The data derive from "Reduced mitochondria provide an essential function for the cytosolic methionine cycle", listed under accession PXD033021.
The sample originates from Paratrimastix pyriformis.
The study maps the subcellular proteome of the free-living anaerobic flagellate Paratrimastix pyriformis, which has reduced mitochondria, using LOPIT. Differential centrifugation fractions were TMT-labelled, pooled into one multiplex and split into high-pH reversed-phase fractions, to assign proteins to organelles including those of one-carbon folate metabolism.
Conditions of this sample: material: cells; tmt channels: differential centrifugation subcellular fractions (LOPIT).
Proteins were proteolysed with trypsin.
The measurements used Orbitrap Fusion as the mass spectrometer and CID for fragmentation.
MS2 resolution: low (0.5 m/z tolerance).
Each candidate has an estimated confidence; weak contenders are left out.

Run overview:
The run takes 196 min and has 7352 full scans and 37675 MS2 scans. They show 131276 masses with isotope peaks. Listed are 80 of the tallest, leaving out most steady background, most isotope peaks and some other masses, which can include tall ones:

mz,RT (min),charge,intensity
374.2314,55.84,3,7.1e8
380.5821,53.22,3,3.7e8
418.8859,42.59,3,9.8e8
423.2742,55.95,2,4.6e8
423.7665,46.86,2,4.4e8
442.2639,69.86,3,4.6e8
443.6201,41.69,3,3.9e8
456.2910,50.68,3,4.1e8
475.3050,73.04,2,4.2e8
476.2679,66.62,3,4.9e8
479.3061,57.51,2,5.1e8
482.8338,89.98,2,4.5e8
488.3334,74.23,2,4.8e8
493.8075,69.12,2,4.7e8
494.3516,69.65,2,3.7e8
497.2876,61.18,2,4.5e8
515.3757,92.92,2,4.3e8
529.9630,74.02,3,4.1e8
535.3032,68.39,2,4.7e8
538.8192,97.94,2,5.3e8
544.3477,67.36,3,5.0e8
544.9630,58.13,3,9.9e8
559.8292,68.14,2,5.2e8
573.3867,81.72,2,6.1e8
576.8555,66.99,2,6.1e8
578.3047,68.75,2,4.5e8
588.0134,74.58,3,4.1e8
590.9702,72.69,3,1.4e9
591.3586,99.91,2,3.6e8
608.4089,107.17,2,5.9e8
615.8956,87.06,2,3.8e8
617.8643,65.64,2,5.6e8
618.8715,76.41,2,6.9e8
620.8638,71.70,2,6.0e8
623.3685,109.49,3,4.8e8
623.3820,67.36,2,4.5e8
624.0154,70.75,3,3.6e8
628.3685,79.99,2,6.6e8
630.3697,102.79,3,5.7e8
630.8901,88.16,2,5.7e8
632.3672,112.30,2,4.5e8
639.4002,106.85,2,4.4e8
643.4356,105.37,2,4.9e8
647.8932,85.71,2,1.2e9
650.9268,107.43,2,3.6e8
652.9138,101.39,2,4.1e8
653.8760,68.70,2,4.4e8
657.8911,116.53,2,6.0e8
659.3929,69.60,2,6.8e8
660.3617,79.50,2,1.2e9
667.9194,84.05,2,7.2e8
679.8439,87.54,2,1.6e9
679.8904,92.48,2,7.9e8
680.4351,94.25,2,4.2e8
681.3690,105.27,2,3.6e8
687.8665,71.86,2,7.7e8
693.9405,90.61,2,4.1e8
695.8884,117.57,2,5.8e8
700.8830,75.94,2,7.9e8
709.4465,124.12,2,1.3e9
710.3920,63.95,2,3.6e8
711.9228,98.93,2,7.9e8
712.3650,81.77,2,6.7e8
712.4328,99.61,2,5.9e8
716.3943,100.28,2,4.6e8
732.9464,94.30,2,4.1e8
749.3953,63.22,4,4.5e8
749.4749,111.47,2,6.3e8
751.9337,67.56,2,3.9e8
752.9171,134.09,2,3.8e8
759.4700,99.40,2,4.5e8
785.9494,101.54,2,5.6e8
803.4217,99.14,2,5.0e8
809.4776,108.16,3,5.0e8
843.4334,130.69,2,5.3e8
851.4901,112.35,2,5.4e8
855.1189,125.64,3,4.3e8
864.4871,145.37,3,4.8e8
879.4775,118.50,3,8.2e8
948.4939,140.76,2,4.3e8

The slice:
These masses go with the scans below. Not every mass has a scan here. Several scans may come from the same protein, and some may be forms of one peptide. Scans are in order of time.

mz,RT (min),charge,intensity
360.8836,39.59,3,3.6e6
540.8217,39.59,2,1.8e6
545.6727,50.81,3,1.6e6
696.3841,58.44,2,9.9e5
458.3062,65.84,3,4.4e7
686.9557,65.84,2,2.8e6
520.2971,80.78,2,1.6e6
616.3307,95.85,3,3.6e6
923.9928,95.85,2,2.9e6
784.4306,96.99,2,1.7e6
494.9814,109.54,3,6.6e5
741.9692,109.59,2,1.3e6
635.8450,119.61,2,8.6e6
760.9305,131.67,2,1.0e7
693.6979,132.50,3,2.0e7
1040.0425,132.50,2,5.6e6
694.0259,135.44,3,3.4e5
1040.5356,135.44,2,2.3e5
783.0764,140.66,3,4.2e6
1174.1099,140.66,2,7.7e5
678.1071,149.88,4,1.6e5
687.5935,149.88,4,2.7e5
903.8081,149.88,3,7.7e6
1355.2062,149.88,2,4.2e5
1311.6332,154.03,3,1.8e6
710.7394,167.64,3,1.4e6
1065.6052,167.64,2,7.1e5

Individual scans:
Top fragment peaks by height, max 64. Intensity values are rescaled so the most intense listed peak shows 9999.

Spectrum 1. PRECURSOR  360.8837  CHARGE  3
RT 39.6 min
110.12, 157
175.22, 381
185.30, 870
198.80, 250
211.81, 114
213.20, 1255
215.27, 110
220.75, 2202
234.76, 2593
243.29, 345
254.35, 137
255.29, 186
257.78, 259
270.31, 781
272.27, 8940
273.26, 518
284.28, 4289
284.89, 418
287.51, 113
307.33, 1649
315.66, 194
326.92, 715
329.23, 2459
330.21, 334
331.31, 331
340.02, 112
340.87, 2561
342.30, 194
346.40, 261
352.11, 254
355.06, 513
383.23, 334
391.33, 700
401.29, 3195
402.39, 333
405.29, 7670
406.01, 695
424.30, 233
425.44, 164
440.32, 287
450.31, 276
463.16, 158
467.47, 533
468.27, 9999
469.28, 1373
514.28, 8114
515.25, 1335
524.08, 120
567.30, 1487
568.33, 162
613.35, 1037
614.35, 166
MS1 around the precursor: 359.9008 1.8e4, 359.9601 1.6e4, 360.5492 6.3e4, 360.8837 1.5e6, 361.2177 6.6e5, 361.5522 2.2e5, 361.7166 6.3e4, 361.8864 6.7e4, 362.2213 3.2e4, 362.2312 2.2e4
Ions assigned: 175.22 is y1+; 272.27 is y2+; 401.29 is y3+; 514.28 is y4+; 257.78 is y4++; 613.35 is y5+; 307.33 is y5++; 468.27 is b2+; 234.76 is b2++; 567.30 is b3+; 284.28 is b3++; 340.87 is b4++; 405.29 is b5++; 383.23 is y3-H2O+; 450.31 is b2-H2O+; 440.32 is a2+; 402.39 is y3+ isotope; 469.28 is b2+ isotope; 515.25 is y4+ isotope; 568.33 is b3+ isotope; 614.35 is y5+ isotope
First choice: (tmt)-THVLEPR
Match confidence: very strong, 99%
Protein: Cullin N-terminal domain-containing protein (PAPYR_2819, A0ABQ8USA0)

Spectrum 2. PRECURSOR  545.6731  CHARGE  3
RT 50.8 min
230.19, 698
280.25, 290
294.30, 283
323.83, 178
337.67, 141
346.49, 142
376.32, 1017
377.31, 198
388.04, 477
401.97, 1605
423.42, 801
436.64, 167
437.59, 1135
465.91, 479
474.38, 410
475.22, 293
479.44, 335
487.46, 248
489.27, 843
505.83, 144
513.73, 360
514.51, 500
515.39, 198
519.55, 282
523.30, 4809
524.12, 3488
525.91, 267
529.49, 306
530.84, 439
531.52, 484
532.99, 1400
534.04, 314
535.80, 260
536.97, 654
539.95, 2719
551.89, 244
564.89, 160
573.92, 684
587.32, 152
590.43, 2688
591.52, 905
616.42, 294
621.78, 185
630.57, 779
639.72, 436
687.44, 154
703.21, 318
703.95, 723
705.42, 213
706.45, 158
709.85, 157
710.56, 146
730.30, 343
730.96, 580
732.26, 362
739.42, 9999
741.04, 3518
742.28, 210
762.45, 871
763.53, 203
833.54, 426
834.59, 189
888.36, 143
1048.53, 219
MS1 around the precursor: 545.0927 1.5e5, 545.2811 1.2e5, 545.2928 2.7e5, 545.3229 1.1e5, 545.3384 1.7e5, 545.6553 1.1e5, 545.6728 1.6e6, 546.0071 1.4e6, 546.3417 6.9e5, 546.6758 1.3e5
Ions assigned: 376.32 is y1+; 489.27 is y2+; 590.43 is y3+; 705.42 is y4+; 762.45 is y5+; 833.54 is y6+; 1048.53 is y8+; 294.30 is b1++; 401.97 is b3++; 437.59 is b4++; 465.91 is b5++; 523.30 is b6++; 573.92 is b7++; 630.57 is b8++; 539.95 is p-H2O+++; 377.31 is y1+ isotope; 591.52 is y3+ isotope; 763.53 is y5+ isotope; 834.59 is y6+ isotope
First choice: (tmt)-K(tmt)SQAGDTLK(tmt)
Match confidence: very strong, 99%
Protein: peptidylprolyl isomerase (PAPYR_3226, A0ABQ8UN35)

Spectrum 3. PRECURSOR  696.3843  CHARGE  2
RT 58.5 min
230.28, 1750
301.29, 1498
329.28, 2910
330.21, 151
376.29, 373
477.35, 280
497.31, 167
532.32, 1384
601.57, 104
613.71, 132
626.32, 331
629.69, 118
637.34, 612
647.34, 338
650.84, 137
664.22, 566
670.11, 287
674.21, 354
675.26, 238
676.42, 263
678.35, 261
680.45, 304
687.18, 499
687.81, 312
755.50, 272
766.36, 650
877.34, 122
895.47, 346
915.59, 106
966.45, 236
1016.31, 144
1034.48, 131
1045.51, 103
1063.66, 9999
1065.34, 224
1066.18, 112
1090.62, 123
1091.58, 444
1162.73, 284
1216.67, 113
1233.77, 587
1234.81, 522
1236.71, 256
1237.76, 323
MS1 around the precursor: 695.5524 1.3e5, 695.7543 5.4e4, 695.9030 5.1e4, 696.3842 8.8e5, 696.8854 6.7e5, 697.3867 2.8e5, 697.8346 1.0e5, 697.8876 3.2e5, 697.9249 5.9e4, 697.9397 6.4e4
Ions assigned: 376.29 is y1+; 477.35 is y2+; 637.34 is y3+; 766.36 is y4+; 895.47 is y5+; 966.45 is y6+; 1063.66 is y7+; 532.32 is y7++; 329.28 is b1+; 497.31 is b3+; 626.32 is b4+; 755.50 is b5+; 1045.51 is y7-H2O+; 301.29 is a1+
First choice: (tmt)-VPAEEC(cam)TK(tmt)
Match confidence: very strong, 99%
Protein: peptidylprolyl isomerase (PAPYR_3226, A0ABQ8UN35)

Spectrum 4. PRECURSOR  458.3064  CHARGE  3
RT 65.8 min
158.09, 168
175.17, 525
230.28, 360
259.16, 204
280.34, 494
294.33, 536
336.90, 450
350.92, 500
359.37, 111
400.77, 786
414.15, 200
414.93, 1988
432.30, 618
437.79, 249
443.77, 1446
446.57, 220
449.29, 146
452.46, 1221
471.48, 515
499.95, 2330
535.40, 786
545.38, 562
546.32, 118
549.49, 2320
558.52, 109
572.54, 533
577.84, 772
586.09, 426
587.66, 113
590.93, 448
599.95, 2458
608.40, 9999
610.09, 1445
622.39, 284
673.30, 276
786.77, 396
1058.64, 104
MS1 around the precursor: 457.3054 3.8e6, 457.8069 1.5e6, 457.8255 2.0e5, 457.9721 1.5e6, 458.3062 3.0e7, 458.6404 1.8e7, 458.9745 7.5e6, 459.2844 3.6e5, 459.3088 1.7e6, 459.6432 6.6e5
Ions assigned: 175.17 is y1+; 432.30 is y4+; 545.38 is y5+; 673.30 is y6+; 294.33 is b1++; 350.92 is b2++; 414.93 is b3++; 471.48 is b4++; 499.95 is b5++; 549.49 is b6++; 599.95 is b7++; 259.16 is y2-NH3+; 590.93 is b7-H2O++; 452.46 is p-H2O+++; 546.32 is y5+ isotope
First choice: (tmt)-K(tmt)LQIGVTR
Match confidence: very strong, 99%
Protein: peptidylprolyl isomerase (PAPYR_3226, A0ABQ8UN35)

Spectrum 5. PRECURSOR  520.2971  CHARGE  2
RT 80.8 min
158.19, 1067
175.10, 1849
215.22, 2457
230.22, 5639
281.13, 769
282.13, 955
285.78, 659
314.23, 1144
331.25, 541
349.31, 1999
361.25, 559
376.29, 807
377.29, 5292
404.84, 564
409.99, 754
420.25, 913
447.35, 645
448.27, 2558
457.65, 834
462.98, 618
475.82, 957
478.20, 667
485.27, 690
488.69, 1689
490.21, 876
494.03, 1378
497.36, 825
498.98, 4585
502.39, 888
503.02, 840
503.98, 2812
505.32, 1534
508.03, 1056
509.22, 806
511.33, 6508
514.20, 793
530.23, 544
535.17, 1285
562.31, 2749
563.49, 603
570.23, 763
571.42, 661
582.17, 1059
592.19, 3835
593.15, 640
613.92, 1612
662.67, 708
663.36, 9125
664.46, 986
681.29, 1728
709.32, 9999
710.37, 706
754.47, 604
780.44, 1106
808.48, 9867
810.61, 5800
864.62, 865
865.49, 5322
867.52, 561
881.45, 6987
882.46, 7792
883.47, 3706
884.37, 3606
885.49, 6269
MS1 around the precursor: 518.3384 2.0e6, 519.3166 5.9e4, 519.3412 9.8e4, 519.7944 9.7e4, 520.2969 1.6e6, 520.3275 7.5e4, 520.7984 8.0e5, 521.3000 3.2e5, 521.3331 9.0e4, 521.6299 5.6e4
Ions assigned: 175.10 is y1+; 331.25 is y3+; 478.20 is y4+; 535.17 is y5+; 592.19 is y6+; 663.36 is y7+; 377.29 is b1+; 448.27 is b2+; 505.32 is b3+; 562.31 is b4+; 709.32 is b5+; 808.48 is b6+; 865.49 is b7+; 158.19 is y1-NH3+; 314.23 is y3-NH3+; 349.31 is a1+; 420.25 is a2+; 780.44 is a6+; 511.33 is p-H2O++; 563.49 is b4+ isotope; 593.15 is y6+ isotope; 664.46 is y7+ isotope; 710.37 is b5+ isotope
First choice: (tmt)-FAGGFVGR
Match confidence: very strong, 99%
Protein: Vps53 (PAPYR_3146, A0ABQ8UMX6)

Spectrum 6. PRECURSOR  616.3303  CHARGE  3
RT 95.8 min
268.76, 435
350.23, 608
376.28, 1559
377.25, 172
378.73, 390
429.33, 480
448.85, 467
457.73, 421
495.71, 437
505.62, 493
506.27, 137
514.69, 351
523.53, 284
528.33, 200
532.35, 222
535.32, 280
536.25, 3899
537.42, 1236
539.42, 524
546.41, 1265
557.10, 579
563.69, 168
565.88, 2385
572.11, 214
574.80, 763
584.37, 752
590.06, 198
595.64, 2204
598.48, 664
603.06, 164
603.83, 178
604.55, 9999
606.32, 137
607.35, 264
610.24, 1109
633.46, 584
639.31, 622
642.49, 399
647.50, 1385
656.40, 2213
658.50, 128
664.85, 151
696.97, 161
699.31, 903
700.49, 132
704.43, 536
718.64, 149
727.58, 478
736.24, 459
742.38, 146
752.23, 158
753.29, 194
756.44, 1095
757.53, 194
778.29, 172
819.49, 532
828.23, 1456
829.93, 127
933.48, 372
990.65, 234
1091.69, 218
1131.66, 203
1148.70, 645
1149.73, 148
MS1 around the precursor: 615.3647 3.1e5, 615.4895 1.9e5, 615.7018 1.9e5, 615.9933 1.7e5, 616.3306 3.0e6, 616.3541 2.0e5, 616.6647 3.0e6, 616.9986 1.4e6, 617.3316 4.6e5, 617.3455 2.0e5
Ions assigned: 376.28 is y1+; 536.25 is y2+; 268.76 is y2++; 699.31 is y3+; 350.23 is y3++; 756.44 is y4+; 378.73 is y4++; 429.33 is y5++; 457.73 is y6++; 514.69 is y7++; 704.43 is b4+; 819.49 is b5+; 933.48 is b6+; 990.65 is b7+; 495.71 is b7++; 1091.69 is b8+; 546.41 is b8++; 1148.70 is b9+; 574.80 is b9++; 656.40 is b10++; 565.88 is b9-H2O++; 647.50 is b10-H2O++; 610.24 is p-H2O+++; 377.25 is y1+ isotope; 537.42 is y2+ isotope; 700.49 is y3+ isotope; 757.53 is y4+ isotope; 1149.73 is b9+ isotope
First choice: (tmt)-YLVVDNGTGYC(cam)K(tmt)
Match confidence: very strong, 99%
Protein: Actin-related protein 2 (PAPYR_10373, A0ABQ8U604)

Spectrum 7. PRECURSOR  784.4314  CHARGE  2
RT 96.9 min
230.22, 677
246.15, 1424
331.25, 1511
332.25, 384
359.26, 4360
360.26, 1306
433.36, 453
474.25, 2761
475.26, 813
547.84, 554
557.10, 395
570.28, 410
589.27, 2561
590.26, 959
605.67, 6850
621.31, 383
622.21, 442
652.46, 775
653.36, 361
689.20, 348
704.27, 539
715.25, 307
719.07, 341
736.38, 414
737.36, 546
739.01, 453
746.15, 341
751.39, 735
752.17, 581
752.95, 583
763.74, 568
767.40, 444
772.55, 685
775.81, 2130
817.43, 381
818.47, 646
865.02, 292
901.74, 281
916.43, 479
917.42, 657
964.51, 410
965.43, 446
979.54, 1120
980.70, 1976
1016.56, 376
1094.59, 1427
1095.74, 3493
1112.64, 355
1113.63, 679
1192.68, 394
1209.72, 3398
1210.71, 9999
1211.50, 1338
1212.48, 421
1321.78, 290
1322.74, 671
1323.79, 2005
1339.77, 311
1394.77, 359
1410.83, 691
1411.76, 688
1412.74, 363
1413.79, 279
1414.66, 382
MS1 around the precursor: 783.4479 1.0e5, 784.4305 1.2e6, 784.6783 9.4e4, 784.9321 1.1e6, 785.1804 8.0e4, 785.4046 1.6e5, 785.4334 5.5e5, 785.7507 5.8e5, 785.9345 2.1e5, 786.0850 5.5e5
Ions assigned: 246.15 is y2+; 474.25 is y4+; 589.27 is y5+; 704.27 is y6+; 817.43 is y7+; 916.43 is y8+; 1112.64 is y10+; 1209.72 is y11+; 605.67 is y11++; 359.26 is b1+; 652.46 is b4+; 751.39 is b5+; 979.54 is b7+; 1094.59 is b8+; 1322.74 is b10+; 1192.68 is y11-NH3+; 331.25 is a1+; 360.26 is b1+ isotope; 475.26 is y4+ isotope; 590.26 is y5+ isotope; 653.36 is b4+ isotope
First choice: (tmt)-EPPVVLDDVEAR
Match confidence: very strong, 99%
Protein: Vps53 (PAPYR_3146, A0ABQ8UMX6)

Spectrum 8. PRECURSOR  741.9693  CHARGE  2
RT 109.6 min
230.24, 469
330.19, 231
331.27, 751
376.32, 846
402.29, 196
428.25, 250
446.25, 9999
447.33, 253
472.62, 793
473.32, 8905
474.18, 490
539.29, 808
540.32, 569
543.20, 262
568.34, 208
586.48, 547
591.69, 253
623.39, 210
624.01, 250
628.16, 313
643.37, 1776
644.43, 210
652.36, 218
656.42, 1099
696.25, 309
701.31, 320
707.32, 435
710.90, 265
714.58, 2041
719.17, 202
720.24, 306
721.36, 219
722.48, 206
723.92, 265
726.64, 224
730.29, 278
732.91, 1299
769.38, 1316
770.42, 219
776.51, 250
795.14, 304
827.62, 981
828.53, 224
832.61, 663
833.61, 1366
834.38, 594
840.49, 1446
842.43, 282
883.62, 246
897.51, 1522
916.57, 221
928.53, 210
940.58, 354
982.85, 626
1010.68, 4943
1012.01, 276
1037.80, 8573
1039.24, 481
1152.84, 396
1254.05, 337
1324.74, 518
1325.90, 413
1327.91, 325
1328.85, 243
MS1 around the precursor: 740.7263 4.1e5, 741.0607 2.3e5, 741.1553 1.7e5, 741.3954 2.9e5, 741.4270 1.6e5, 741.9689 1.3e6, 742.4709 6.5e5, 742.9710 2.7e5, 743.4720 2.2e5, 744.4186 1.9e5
Ions assigned: 376.32 is y1+; 473.32 is y2+; 586.48 is y3+; 643.37 is y4+; 714.58 is y5+; 827.62 is y6+; 940.58 is y7+; 1037.80 is y8+; 1152.84 is y9+; 331.27 is b1+; 446.25 is b2+; 543.20 is b3+; 656.42 is b4+; 769.38 is b5+; 840.49 is b6+; 897.51 is b7+; 1010.68 is b8+; 428.25 is b2-H2O+; 732.91 is p-H2O++; 447.33 is b2+ isotope; 474.18 is y2+ isotope; 644.43 is y4+ isotope; 770.42 is b5+ isotope; 828.53 is y6+ isotope
First choice: (tmt)-TDPILAGIPK(tmt)
Match confidence: very strong, 99%
Protein: Vps53 (PAPYR_3146, A0ABQ8UMX6)

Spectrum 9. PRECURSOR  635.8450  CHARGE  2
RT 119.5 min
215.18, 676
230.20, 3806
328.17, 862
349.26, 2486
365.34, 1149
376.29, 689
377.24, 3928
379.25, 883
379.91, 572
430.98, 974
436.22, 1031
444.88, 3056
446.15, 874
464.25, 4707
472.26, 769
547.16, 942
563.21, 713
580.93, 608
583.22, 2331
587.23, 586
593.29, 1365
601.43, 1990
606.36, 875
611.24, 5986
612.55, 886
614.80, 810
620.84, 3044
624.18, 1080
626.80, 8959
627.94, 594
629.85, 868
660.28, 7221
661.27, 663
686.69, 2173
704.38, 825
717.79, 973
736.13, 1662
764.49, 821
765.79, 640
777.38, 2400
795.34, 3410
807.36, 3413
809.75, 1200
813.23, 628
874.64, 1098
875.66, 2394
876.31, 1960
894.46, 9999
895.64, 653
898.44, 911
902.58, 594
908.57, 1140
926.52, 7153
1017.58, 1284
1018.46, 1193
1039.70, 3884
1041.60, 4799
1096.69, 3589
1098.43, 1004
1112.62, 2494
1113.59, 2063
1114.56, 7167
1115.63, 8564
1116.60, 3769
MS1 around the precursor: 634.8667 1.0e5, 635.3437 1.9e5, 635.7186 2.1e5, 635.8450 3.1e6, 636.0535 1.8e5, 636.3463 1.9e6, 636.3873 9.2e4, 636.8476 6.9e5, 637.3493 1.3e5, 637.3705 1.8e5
Ions assigned: 563.21 is y5+; 660.28 is y6+; 807.36 is y7+; 894.46 is y8+; 377.24 is b1+; 464.25 is b2+; 611.24 is b3+; 795.34 is b5+; 926.52 is b6+; 1039.70 is b7+; 1096.69 is b8+; 215.18 is y2-NH3+; 328.17 is y3-NH3+; 446.15 is b2-H2O+; 593.29 is b3-H2O+; 777.38 is b5-H2O+; 908.57 is b6-H2O+; 349.26 is a1+; 436.22 is a2+; 583.22 is a3+; 626.80 is p-H2O++; 661.27 is y6+ isotope; 895.64 is y8+ isotope
First choice: (tmt)-FSFPSMIGR
Match confidence: very strong, 99%
Protein: Actin-related protein 2 (PAPYR_10373, A0ABQ8U604)

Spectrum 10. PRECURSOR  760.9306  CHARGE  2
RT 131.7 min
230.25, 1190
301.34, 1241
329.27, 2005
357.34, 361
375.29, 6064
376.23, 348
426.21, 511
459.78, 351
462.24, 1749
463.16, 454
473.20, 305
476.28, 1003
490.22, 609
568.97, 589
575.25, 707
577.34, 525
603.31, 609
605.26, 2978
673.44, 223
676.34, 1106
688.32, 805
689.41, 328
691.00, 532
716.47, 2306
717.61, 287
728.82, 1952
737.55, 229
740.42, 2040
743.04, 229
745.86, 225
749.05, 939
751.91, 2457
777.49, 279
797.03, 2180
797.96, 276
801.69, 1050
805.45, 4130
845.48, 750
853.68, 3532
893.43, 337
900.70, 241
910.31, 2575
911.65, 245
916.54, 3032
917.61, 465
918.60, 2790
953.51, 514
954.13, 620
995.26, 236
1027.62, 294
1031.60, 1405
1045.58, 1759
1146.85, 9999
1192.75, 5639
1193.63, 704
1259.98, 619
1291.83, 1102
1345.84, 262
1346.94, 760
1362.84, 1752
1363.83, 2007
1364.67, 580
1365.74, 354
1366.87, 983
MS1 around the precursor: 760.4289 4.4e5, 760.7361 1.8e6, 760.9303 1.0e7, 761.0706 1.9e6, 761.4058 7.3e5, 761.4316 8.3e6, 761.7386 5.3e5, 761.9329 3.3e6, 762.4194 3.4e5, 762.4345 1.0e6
Ions assigned: 375.29 is y3+; 490.22 is y4+; 603.31 is y5+; 716.47 is y6+; 845.48 is y7+; 916.54 is y8+; 1045.58 is y9+; 1192.75 is y10+; 329.27 is b1+; 476.28 is b2+; 605.26 is b3+; 676.34 is b4+; 805.45 is b5+; 918.60 is b6+; 1031.60 is b7+; 1146.85 is b8+; 357.34 is y3-H2O+; 473.20 is y4-NH3+; 1027.62 is y9-H2O+; 301.34 is a1+; 577.34 is a3+; 777.49 is a5+; 751.91 is p-H2O++; 376.23 is y3+ isotope; 717.61 is y6+ isotope; 917.61 is y8+ isotope; 1193.63 is y10+ isotope
First choice: (tmt)-VFEAELLDISR
Match confidence: very strong, 99%
Protein: peptidylprolyl isomerase (PAPYR_3226, A0ABQ8UN35)

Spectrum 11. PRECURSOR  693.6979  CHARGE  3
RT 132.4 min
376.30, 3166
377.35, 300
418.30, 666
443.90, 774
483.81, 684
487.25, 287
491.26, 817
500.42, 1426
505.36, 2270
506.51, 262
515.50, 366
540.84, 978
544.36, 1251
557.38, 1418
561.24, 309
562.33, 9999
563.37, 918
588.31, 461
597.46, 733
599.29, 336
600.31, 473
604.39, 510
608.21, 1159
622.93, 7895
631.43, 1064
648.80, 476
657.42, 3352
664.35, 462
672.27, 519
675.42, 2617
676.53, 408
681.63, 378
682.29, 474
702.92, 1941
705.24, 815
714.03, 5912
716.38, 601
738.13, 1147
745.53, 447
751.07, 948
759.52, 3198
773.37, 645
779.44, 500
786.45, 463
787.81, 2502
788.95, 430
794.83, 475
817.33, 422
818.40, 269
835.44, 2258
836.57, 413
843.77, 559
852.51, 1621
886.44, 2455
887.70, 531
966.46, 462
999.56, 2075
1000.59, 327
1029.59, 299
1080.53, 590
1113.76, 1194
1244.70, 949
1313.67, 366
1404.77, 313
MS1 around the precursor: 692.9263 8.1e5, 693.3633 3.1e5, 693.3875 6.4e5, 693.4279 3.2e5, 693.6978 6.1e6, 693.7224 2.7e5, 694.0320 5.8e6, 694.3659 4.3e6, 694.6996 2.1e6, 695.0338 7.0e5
Ions assigned: 376.30 is y1+; 505.36 is y2+; 562.33 is y3+; 675.42 is y4+; 835.44 is y5+; 418.30 is y5++; 966.46 is y6+; 483.81 is y6++; 1080.53 is y7+; 540.84 is y7++; 597.46 is y8++; 682.29 is y10++; 588.31 is b3+; 716.38 is b4+; 773.37 is b5+; 886.44 is b6+; 999.56 is b7+; 500.42 is b7++; 557.38 is b8++; 1244.70 is b9+; 622.93 is b9++; 1404.77 is b10+; 702.92 is b10++; 759.52 is b11++; 787.81 is b12++; 852.51 is b13++; 487.25 is y2-H2O+; 544.36 is y3-H2O+; 657.42 is y4-H2O+; 491.26 is b7-H2O++; 377.35 is y1+ isotope; 506.51 is y2+ isotope; 563.37 is y3+ isotope; 676.53 is y4+ isotope; 836.57 is y5+ isotope; 1000.59 is b7+ isotope
First choice: (tmt)-GWDQGLLNMC(cam)IGEK(tmt)
Match confidence: very strong, 99%
Protein: peptidylprolyl isomerase (PAPYR_3226, A0ABQ8UN35)

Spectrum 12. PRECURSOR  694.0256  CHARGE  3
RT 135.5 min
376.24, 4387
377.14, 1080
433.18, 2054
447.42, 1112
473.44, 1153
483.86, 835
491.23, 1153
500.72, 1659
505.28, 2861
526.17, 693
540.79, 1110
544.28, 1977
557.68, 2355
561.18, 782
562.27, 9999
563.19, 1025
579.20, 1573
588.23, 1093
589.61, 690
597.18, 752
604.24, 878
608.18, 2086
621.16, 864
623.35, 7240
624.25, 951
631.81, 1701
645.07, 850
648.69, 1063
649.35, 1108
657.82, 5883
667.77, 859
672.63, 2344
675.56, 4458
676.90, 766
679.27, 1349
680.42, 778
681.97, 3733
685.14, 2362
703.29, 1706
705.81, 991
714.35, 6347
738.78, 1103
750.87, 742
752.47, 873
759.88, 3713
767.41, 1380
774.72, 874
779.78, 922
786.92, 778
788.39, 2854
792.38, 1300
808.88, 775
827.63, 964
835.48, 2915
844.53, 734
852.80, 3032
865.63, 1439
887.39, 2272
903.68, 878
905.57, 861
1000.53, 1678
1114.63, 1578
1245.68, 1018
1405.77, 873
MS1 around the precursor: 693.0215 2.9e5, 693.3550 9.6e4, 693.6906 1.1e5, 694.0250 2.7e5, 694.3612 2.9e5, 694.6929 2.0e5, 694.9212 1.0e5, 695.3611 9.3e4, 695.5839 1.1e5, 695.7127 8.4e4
Compared with scan 11, this peptide measures about 0.98 Da heavier. Shared peaks include that scan's y1+, y2+, y3+, y4+, y5+, y6++, y7++ and y8++.
Ions assigned: 376.24 is y1+; 505.28 is y2+; 562.27 is y3+; 675.56 is y4+; 835.48 is y5+; 483.86 is y6++; 540.79 is y7++; 597.18 is y8++; 588.23 is b3+; 887.39 is b6+; 1000.53 is b7+; 500.72 is b7++; 1114.63 is b8+; 557.68 is b8++; 1245.68 is b9+; 623.35 is b9++; 1405.77 is b10+; 703.29 is b10++; 759.88 is b11++; 788.39 is b12++; 852.80 is b13++; 544.28 is y3-H2O+; 750.87 is b11-H2O++; 377.14 is y1+ isotope; 563.19 is y3+ isotope
First choice: (tmt)-GWDQ(deam)GLLNMC(cam)IGEK(tmt)
Match confidence: strong, 95%
Protein: peptidylprolyl isomerase (PAPYR_3226, A0ABQ8UN35)

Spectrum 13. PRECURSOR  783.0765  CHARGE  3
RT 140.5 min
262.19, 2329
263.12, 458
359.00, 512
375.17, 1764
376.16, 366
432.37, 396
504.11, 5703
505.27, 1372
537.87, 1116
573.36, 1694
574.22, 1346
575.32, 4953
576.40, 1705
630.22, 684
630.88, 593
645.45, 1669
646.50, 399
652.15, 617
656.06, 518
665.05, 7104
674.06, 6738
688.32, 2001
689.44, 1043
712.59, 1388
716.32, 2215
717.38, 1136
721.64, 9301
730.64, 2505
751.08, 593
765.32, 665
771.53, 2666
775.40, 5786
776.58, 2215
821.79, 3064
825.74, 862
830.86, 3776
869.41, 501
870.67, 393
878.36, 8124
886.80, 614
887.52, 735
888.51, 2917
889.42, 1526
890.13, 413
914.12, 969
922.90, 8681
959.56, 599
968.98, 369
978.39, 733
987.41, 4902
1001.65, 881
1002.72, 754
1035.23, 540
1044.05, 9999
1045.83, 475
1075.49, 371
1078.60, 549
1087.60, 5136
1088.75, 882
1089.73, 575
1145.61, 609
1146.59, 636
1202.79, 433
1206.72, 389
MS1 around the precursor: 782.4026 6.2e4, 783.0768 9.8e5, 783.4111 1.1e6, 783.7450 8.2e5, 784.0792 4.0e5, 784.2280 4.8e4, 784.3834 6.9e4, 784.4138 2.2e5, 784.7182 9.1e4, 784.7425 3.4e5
Ions assigned: 262.19 is y2+; 375.17 is y3+; 504.11 is y4+; 575.32 is y5+; 688.32 is y6+; 775.40 is y7+; 888.51 is y8+; 1001.65 is y9+; 1202.79 is y11+; 432.37 is b2+; 645.45 is b5+; 716.32 is b6+; 959.56 is b8+; 537.87 is b9++; 1145.61 is b10+; 573.36 is b10++; 630.22 is b11++; 674.06 is b12++; 730.64 is b13++; 830.86 is b15++; 987.41 is b18++; 665.05 is b12-H2O++; 721.64 is b13-H2O++; 922.90 is y18++ or b17++; 376.16 is y3+ isotope; 505.27 is y4+ isotope; 576.40 is y5+ isotope; 646.50 is b5+ isotope; 689.44 is y6+ isotope; 717.38 is b6+ isotope; 776.58 is y7+ isotope; 889.42 is y8+ isotope
First choice: (tmt)-MAAAAADQDANSLLSLAEISR
Match confidence: very strong, 99%
Protein: Cullin N-terminal domain-containing protein (PAPYR_2819, A0ABQ8USA0)

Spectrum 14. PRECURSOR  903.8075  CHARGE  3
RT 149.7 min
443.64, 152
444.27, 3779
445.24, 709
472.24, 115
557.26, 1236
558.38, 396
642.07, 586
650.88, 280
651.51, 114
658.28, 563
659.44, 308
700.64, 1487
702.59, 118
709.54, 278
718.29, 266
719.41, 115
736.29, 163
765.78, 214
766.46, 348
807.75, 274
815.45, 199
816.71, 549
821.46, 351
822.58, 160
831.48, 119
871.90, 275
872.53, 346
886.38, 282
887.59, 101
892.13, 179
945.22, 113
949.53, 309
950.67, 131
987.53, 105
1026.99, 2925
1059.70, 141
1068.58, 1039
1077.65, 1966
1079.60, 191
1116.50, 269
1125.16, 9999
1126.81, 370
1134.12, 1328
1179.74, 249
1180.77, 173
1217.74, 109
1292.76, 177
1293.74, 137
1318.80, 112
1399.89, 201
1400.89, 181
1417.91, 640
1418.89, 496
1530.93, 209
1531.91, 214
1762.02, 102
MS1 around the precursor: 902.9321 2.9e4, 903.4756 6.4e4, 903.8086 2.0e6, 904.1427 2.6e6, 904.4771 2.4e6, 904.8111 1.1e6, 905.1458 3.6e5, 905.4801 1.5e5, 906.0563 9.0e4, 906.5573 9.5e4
Ions assigned: 444.27 is y4+; 557.26 is y5+; 658.28 is y6+; 821.46 is y7+; 949.53 is y8+; 1179.74 is y10+; 1292.76 is y11+; 886.38 is b6+; 1116.50 is b8+; 1417.91 is b11+; 709.54 is b11++; 1530.93 is b12+; 816.71 is b13++; 1026.99 is b16++; 1399.89 is b11-H2O+; 700.64 is b11-H2O++; 807.75 is b13-H2O++; 445.24 is y4+ isotope; 558.38 is y5+ isotope; 659.44 is y6+ isotope; 822.58 is y7+ isotope; 950.67 is y8+ isotope; 1180.77 is y10+ isotope; 1293.74 is y11+ isotope; 1400.89 is b11-H2O+ isotope; 1418.89 is b11+ isotope; 1531.91 is b12+ isotope
First choice: (tmt)-LEETLATETTVLTEQYTLPDGR
Match confidence: very strong, 99%
Protein: Actin-related protein 2 (PAPYR_10373, A0ABQ8U604)

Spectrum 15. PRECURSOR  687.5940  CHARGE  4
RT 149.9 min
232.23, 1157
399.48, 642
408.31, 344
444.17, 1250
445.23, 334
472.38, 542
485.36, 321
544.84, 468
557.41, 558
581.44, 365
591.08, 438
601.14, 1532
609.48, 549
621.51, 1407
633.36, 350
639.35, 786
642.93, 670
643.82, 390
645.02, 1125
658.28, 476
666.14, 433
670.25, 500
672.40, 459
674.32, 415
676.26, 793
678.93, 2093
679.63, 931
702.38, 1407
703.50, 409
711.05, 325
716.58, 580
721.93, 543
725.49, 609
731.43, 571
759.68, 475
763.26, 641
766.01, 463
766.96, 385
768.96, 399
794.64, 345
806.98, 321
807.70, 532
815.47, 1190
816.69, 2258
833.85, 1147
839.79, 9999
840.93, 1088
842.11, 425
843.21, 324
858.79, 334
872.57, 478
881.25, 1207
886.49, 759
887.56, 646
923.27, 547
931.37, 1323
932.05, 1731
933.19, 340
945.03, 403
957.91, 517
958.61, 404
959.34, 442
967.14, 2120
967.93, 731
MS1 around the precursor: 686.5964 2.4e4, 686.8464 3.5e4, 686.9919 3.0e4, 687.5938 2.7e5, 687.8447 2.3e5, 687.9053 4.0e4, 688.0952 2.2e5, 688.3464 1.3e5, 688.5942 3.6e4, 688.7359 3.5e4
Ions assigned: none made
First choice: unidentified

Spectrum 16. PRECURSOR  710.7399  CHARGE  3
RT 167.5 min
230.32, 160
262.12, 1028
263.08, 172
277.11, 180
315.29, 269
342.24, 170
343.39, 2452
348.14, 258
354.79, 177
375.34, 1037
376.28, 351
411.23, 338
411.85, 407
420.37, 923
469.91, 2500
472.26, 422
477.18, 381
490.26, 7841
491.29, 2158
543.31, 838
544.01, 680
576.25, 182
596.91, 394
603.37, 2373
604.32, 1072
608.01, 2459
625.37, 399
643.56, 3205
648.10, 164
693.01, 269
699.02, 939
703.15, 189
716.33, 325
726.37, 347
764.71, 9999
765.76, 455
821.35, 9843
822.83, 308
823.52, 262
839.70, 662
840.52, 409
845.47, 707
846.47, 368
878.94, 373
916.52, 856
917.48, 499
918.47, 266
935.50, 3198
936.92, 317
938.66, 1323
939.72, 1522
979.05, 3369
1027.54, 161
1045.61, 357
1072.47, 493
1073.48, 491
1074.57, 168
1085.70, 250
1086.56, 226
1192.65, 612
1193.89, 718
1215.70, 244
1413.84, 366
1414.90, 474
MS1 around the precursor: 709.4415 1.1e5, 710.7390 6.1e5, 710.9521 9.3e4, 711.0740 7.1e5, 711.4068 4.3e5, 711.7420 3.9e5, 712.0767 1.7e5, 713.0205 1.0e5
Compared with scan 10, this peptide measures about 609.35 Da heavier. The peaks in common include that scan's y3+, y4+, y5+, y6+, y7+, y8+, y9+ and y10+. Moved by the same mass: that scan's b1+ to 938.66 (b8+ here), b2+ to 1085.70 (b9+ here), b5+ to 1414.90 (b12+ here).
Ions assigned: 262.12 is y2+; 375.34 is y3+; 490.26 is y4+; 603.37 is y5+; 716.33 is y6+; 845.47 is y7+; 916.52 is y8+; 1045.61 is y9+; 1192.65 is y10+; 596.91 is y10++; 343.39 is b1+; 625.37 is b5+; 726.37 is b6+; 420.37 is b7++; 938.66 is b8+; 469.91 is b8++; 1085.70 is b9+; 543.31 is b9++; 608.01 is b10++; 643.56 is b11++; 1414.90 is b12+; 764.71 is b13++; 821.35 is b14++; 935.50 is b16++; 472.26 is y4-H2O+; 699.02 is b12-H2O++; 315.29 is a1+; 376.28 is y3+ isotope; 491.29 is y4+ isotope; 604.32 is y5+ isotope; 846.47 is y7+ isotope; 917.48 is y8+ isotope
First choice: (tmt)-IPGGATLVFEAELLDISR
Match confidence: very strong, 99%
Protein: peptidylprolyl isomerase (PAPYR_3226, A0ABQ8UN35)

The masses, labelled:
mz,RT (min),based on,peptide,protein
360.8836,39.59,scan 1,(tmt)-THVLEPR,Cullin N-terminal domain-containing protein (A0ABQ8USA0)
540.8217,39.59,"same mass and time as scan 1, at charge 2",(tmt)-THVLEPR,Cullin N-terminal domain-containing protein (A0ABQ8USA0)
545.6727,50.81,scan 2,(tmt)-K(tmt)SQAGDTLK(tmt),peptidylprolyl isomerase (A0ABQ8UN35)
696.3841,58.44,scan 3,(tmt)-VPAEEC(cam)TK(tmt),peptidylprolyl isomerase (A0ABQ8UN35)
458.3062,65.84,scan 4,(tmt)-K(tmt)LQIGVTR,peptidylprolyl isomerase (A0ABQ8UN35)
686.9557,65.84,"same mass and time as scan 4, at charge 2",(tmt)-K(tmt)LQIGVTR,peptidylprolyl isomerase (A0ABQ8UN35)
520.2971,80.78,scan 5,(tmt)-FAGGFVGR,Vps53 (A0ABQ8UMX6)
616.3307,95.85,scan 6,(tmt)-YLVVDNGTGYC(cam)K(tmt),Actin-related protein 2 (A0ABQ8U604)
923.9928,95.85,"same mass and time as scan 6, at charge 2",(tmt)-YLVVDNGTGYC(cam)K(tmt),Actin-related protein 2 (A0ABQ8U604)
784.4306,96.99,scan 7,(tmt)-EPPVVLDDVEAR,Vps53 (A0ABQ8UMX6)
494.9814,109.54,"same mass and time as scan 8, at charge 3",(tmt)-TDPILAGIPK(tmt),Vps53 (A0ABQ8UMX6)
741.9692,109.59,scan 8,(tmt)-TDPILAGIPK(tmt),Vps53 (A0ABQ8UMX6)
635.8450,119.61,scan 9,(tmt)-FSFPSMIGR,Actin-related protein 2 (A0ABQ8U604)
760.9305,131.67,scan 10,(tmt)-VFEAELLDISR,peptidylprolyl isomerase (A0ABQ8UN35)
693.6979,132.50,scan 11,(tmt)-GWDQGLLNMC(cam)IGEK(tmt),peptidylprolyl isomerase (A0ABQ8UN35)
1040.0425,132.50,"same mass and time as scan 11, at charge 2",(tmt)-GWDQGLLNMC(cam)IGEK(tmt),peptidylprolyl isomerase (A0ABQ8UN35)
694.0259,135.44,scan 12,(tmt)-GWDQ(deam)GLLNMC(cam)IGEK(tmt),peptidylprolyl isomerase (A0ABQ8UN35)
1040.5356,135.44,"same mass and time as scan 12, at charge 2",(tmt)-GWDQ(deam)GLLNMC(cam)IGEK(tmt),peptidylprolyl isomerase (A0ABQ8UN35)
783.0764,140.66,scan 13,(tmt)-MAAAAADQDANSLLSLAEISR,Cullin N-terminal domain-containing protein (A0ABQ8USA0)
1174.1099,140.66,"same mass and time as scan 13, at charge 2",(tmt)-MAAAAADQDANSLLSLAEISR,Cullin N-terminal domain-containing protein (A0ABQ8USA0)
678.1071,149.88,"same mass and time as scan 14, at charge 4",(tmt)-LEETLATETTVLTEQYTLPDGR,Actin-related protein 2 (A0ABQ8U604)
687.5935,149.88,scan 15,no label,-
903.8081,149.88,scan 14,(tmt)-LEETLATETTVLTEQYTLPDGR,Actin-related protein 2 (A0ABQ8U604)
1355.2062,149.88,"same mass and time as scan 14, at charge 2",(tmt)-LEETLATETTVLTEQYTLPDGR,Actin-related protein 2 (A0ABQ8U604)
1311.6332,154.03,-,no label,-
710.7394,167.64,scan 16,(tmt)-IPGGATLVFEAELLDISR,peptidylprolyl isomerase (A0ABQ8UN35)
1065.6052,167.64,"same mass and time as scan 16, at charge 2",(tmt)-IPGGATLVFEAELLDISR,peptidylprolyl isomerase (A0ABQ8UN35)

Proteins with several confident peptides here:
- Scans 1 and 13: 2 peptides of Cullin N-terminal domain-containing protein (PAPYR_2819, A0ABQ8USA0). These scans cover residues 33-53 and 156-162 of its 215 residues.
- Scans 2, 3, 4, 10, 11, 12 and 16: 6 peptides of peptidylprolyl isomerase (PAPYR_3226, A0ABQ8UN35). These scans cover residues 32-39, 41-57, 93-106 and 126-143 of its 148 residues.
- Scans 5, 7 and 8: 3 peptides of Vps53 (PAPYR_3146, A0ABQ8UMX6). These scans cover residues 381-392, 561-570 and 616-623 of its 764 residues.
- Scans 6, 9 and 14: 3 peptides of Actin-related protein 2 (PAPYR_10373, A0ABQ8U604). These scans cover residues 22-33, 44-52 and 241-262 of its 399 residues.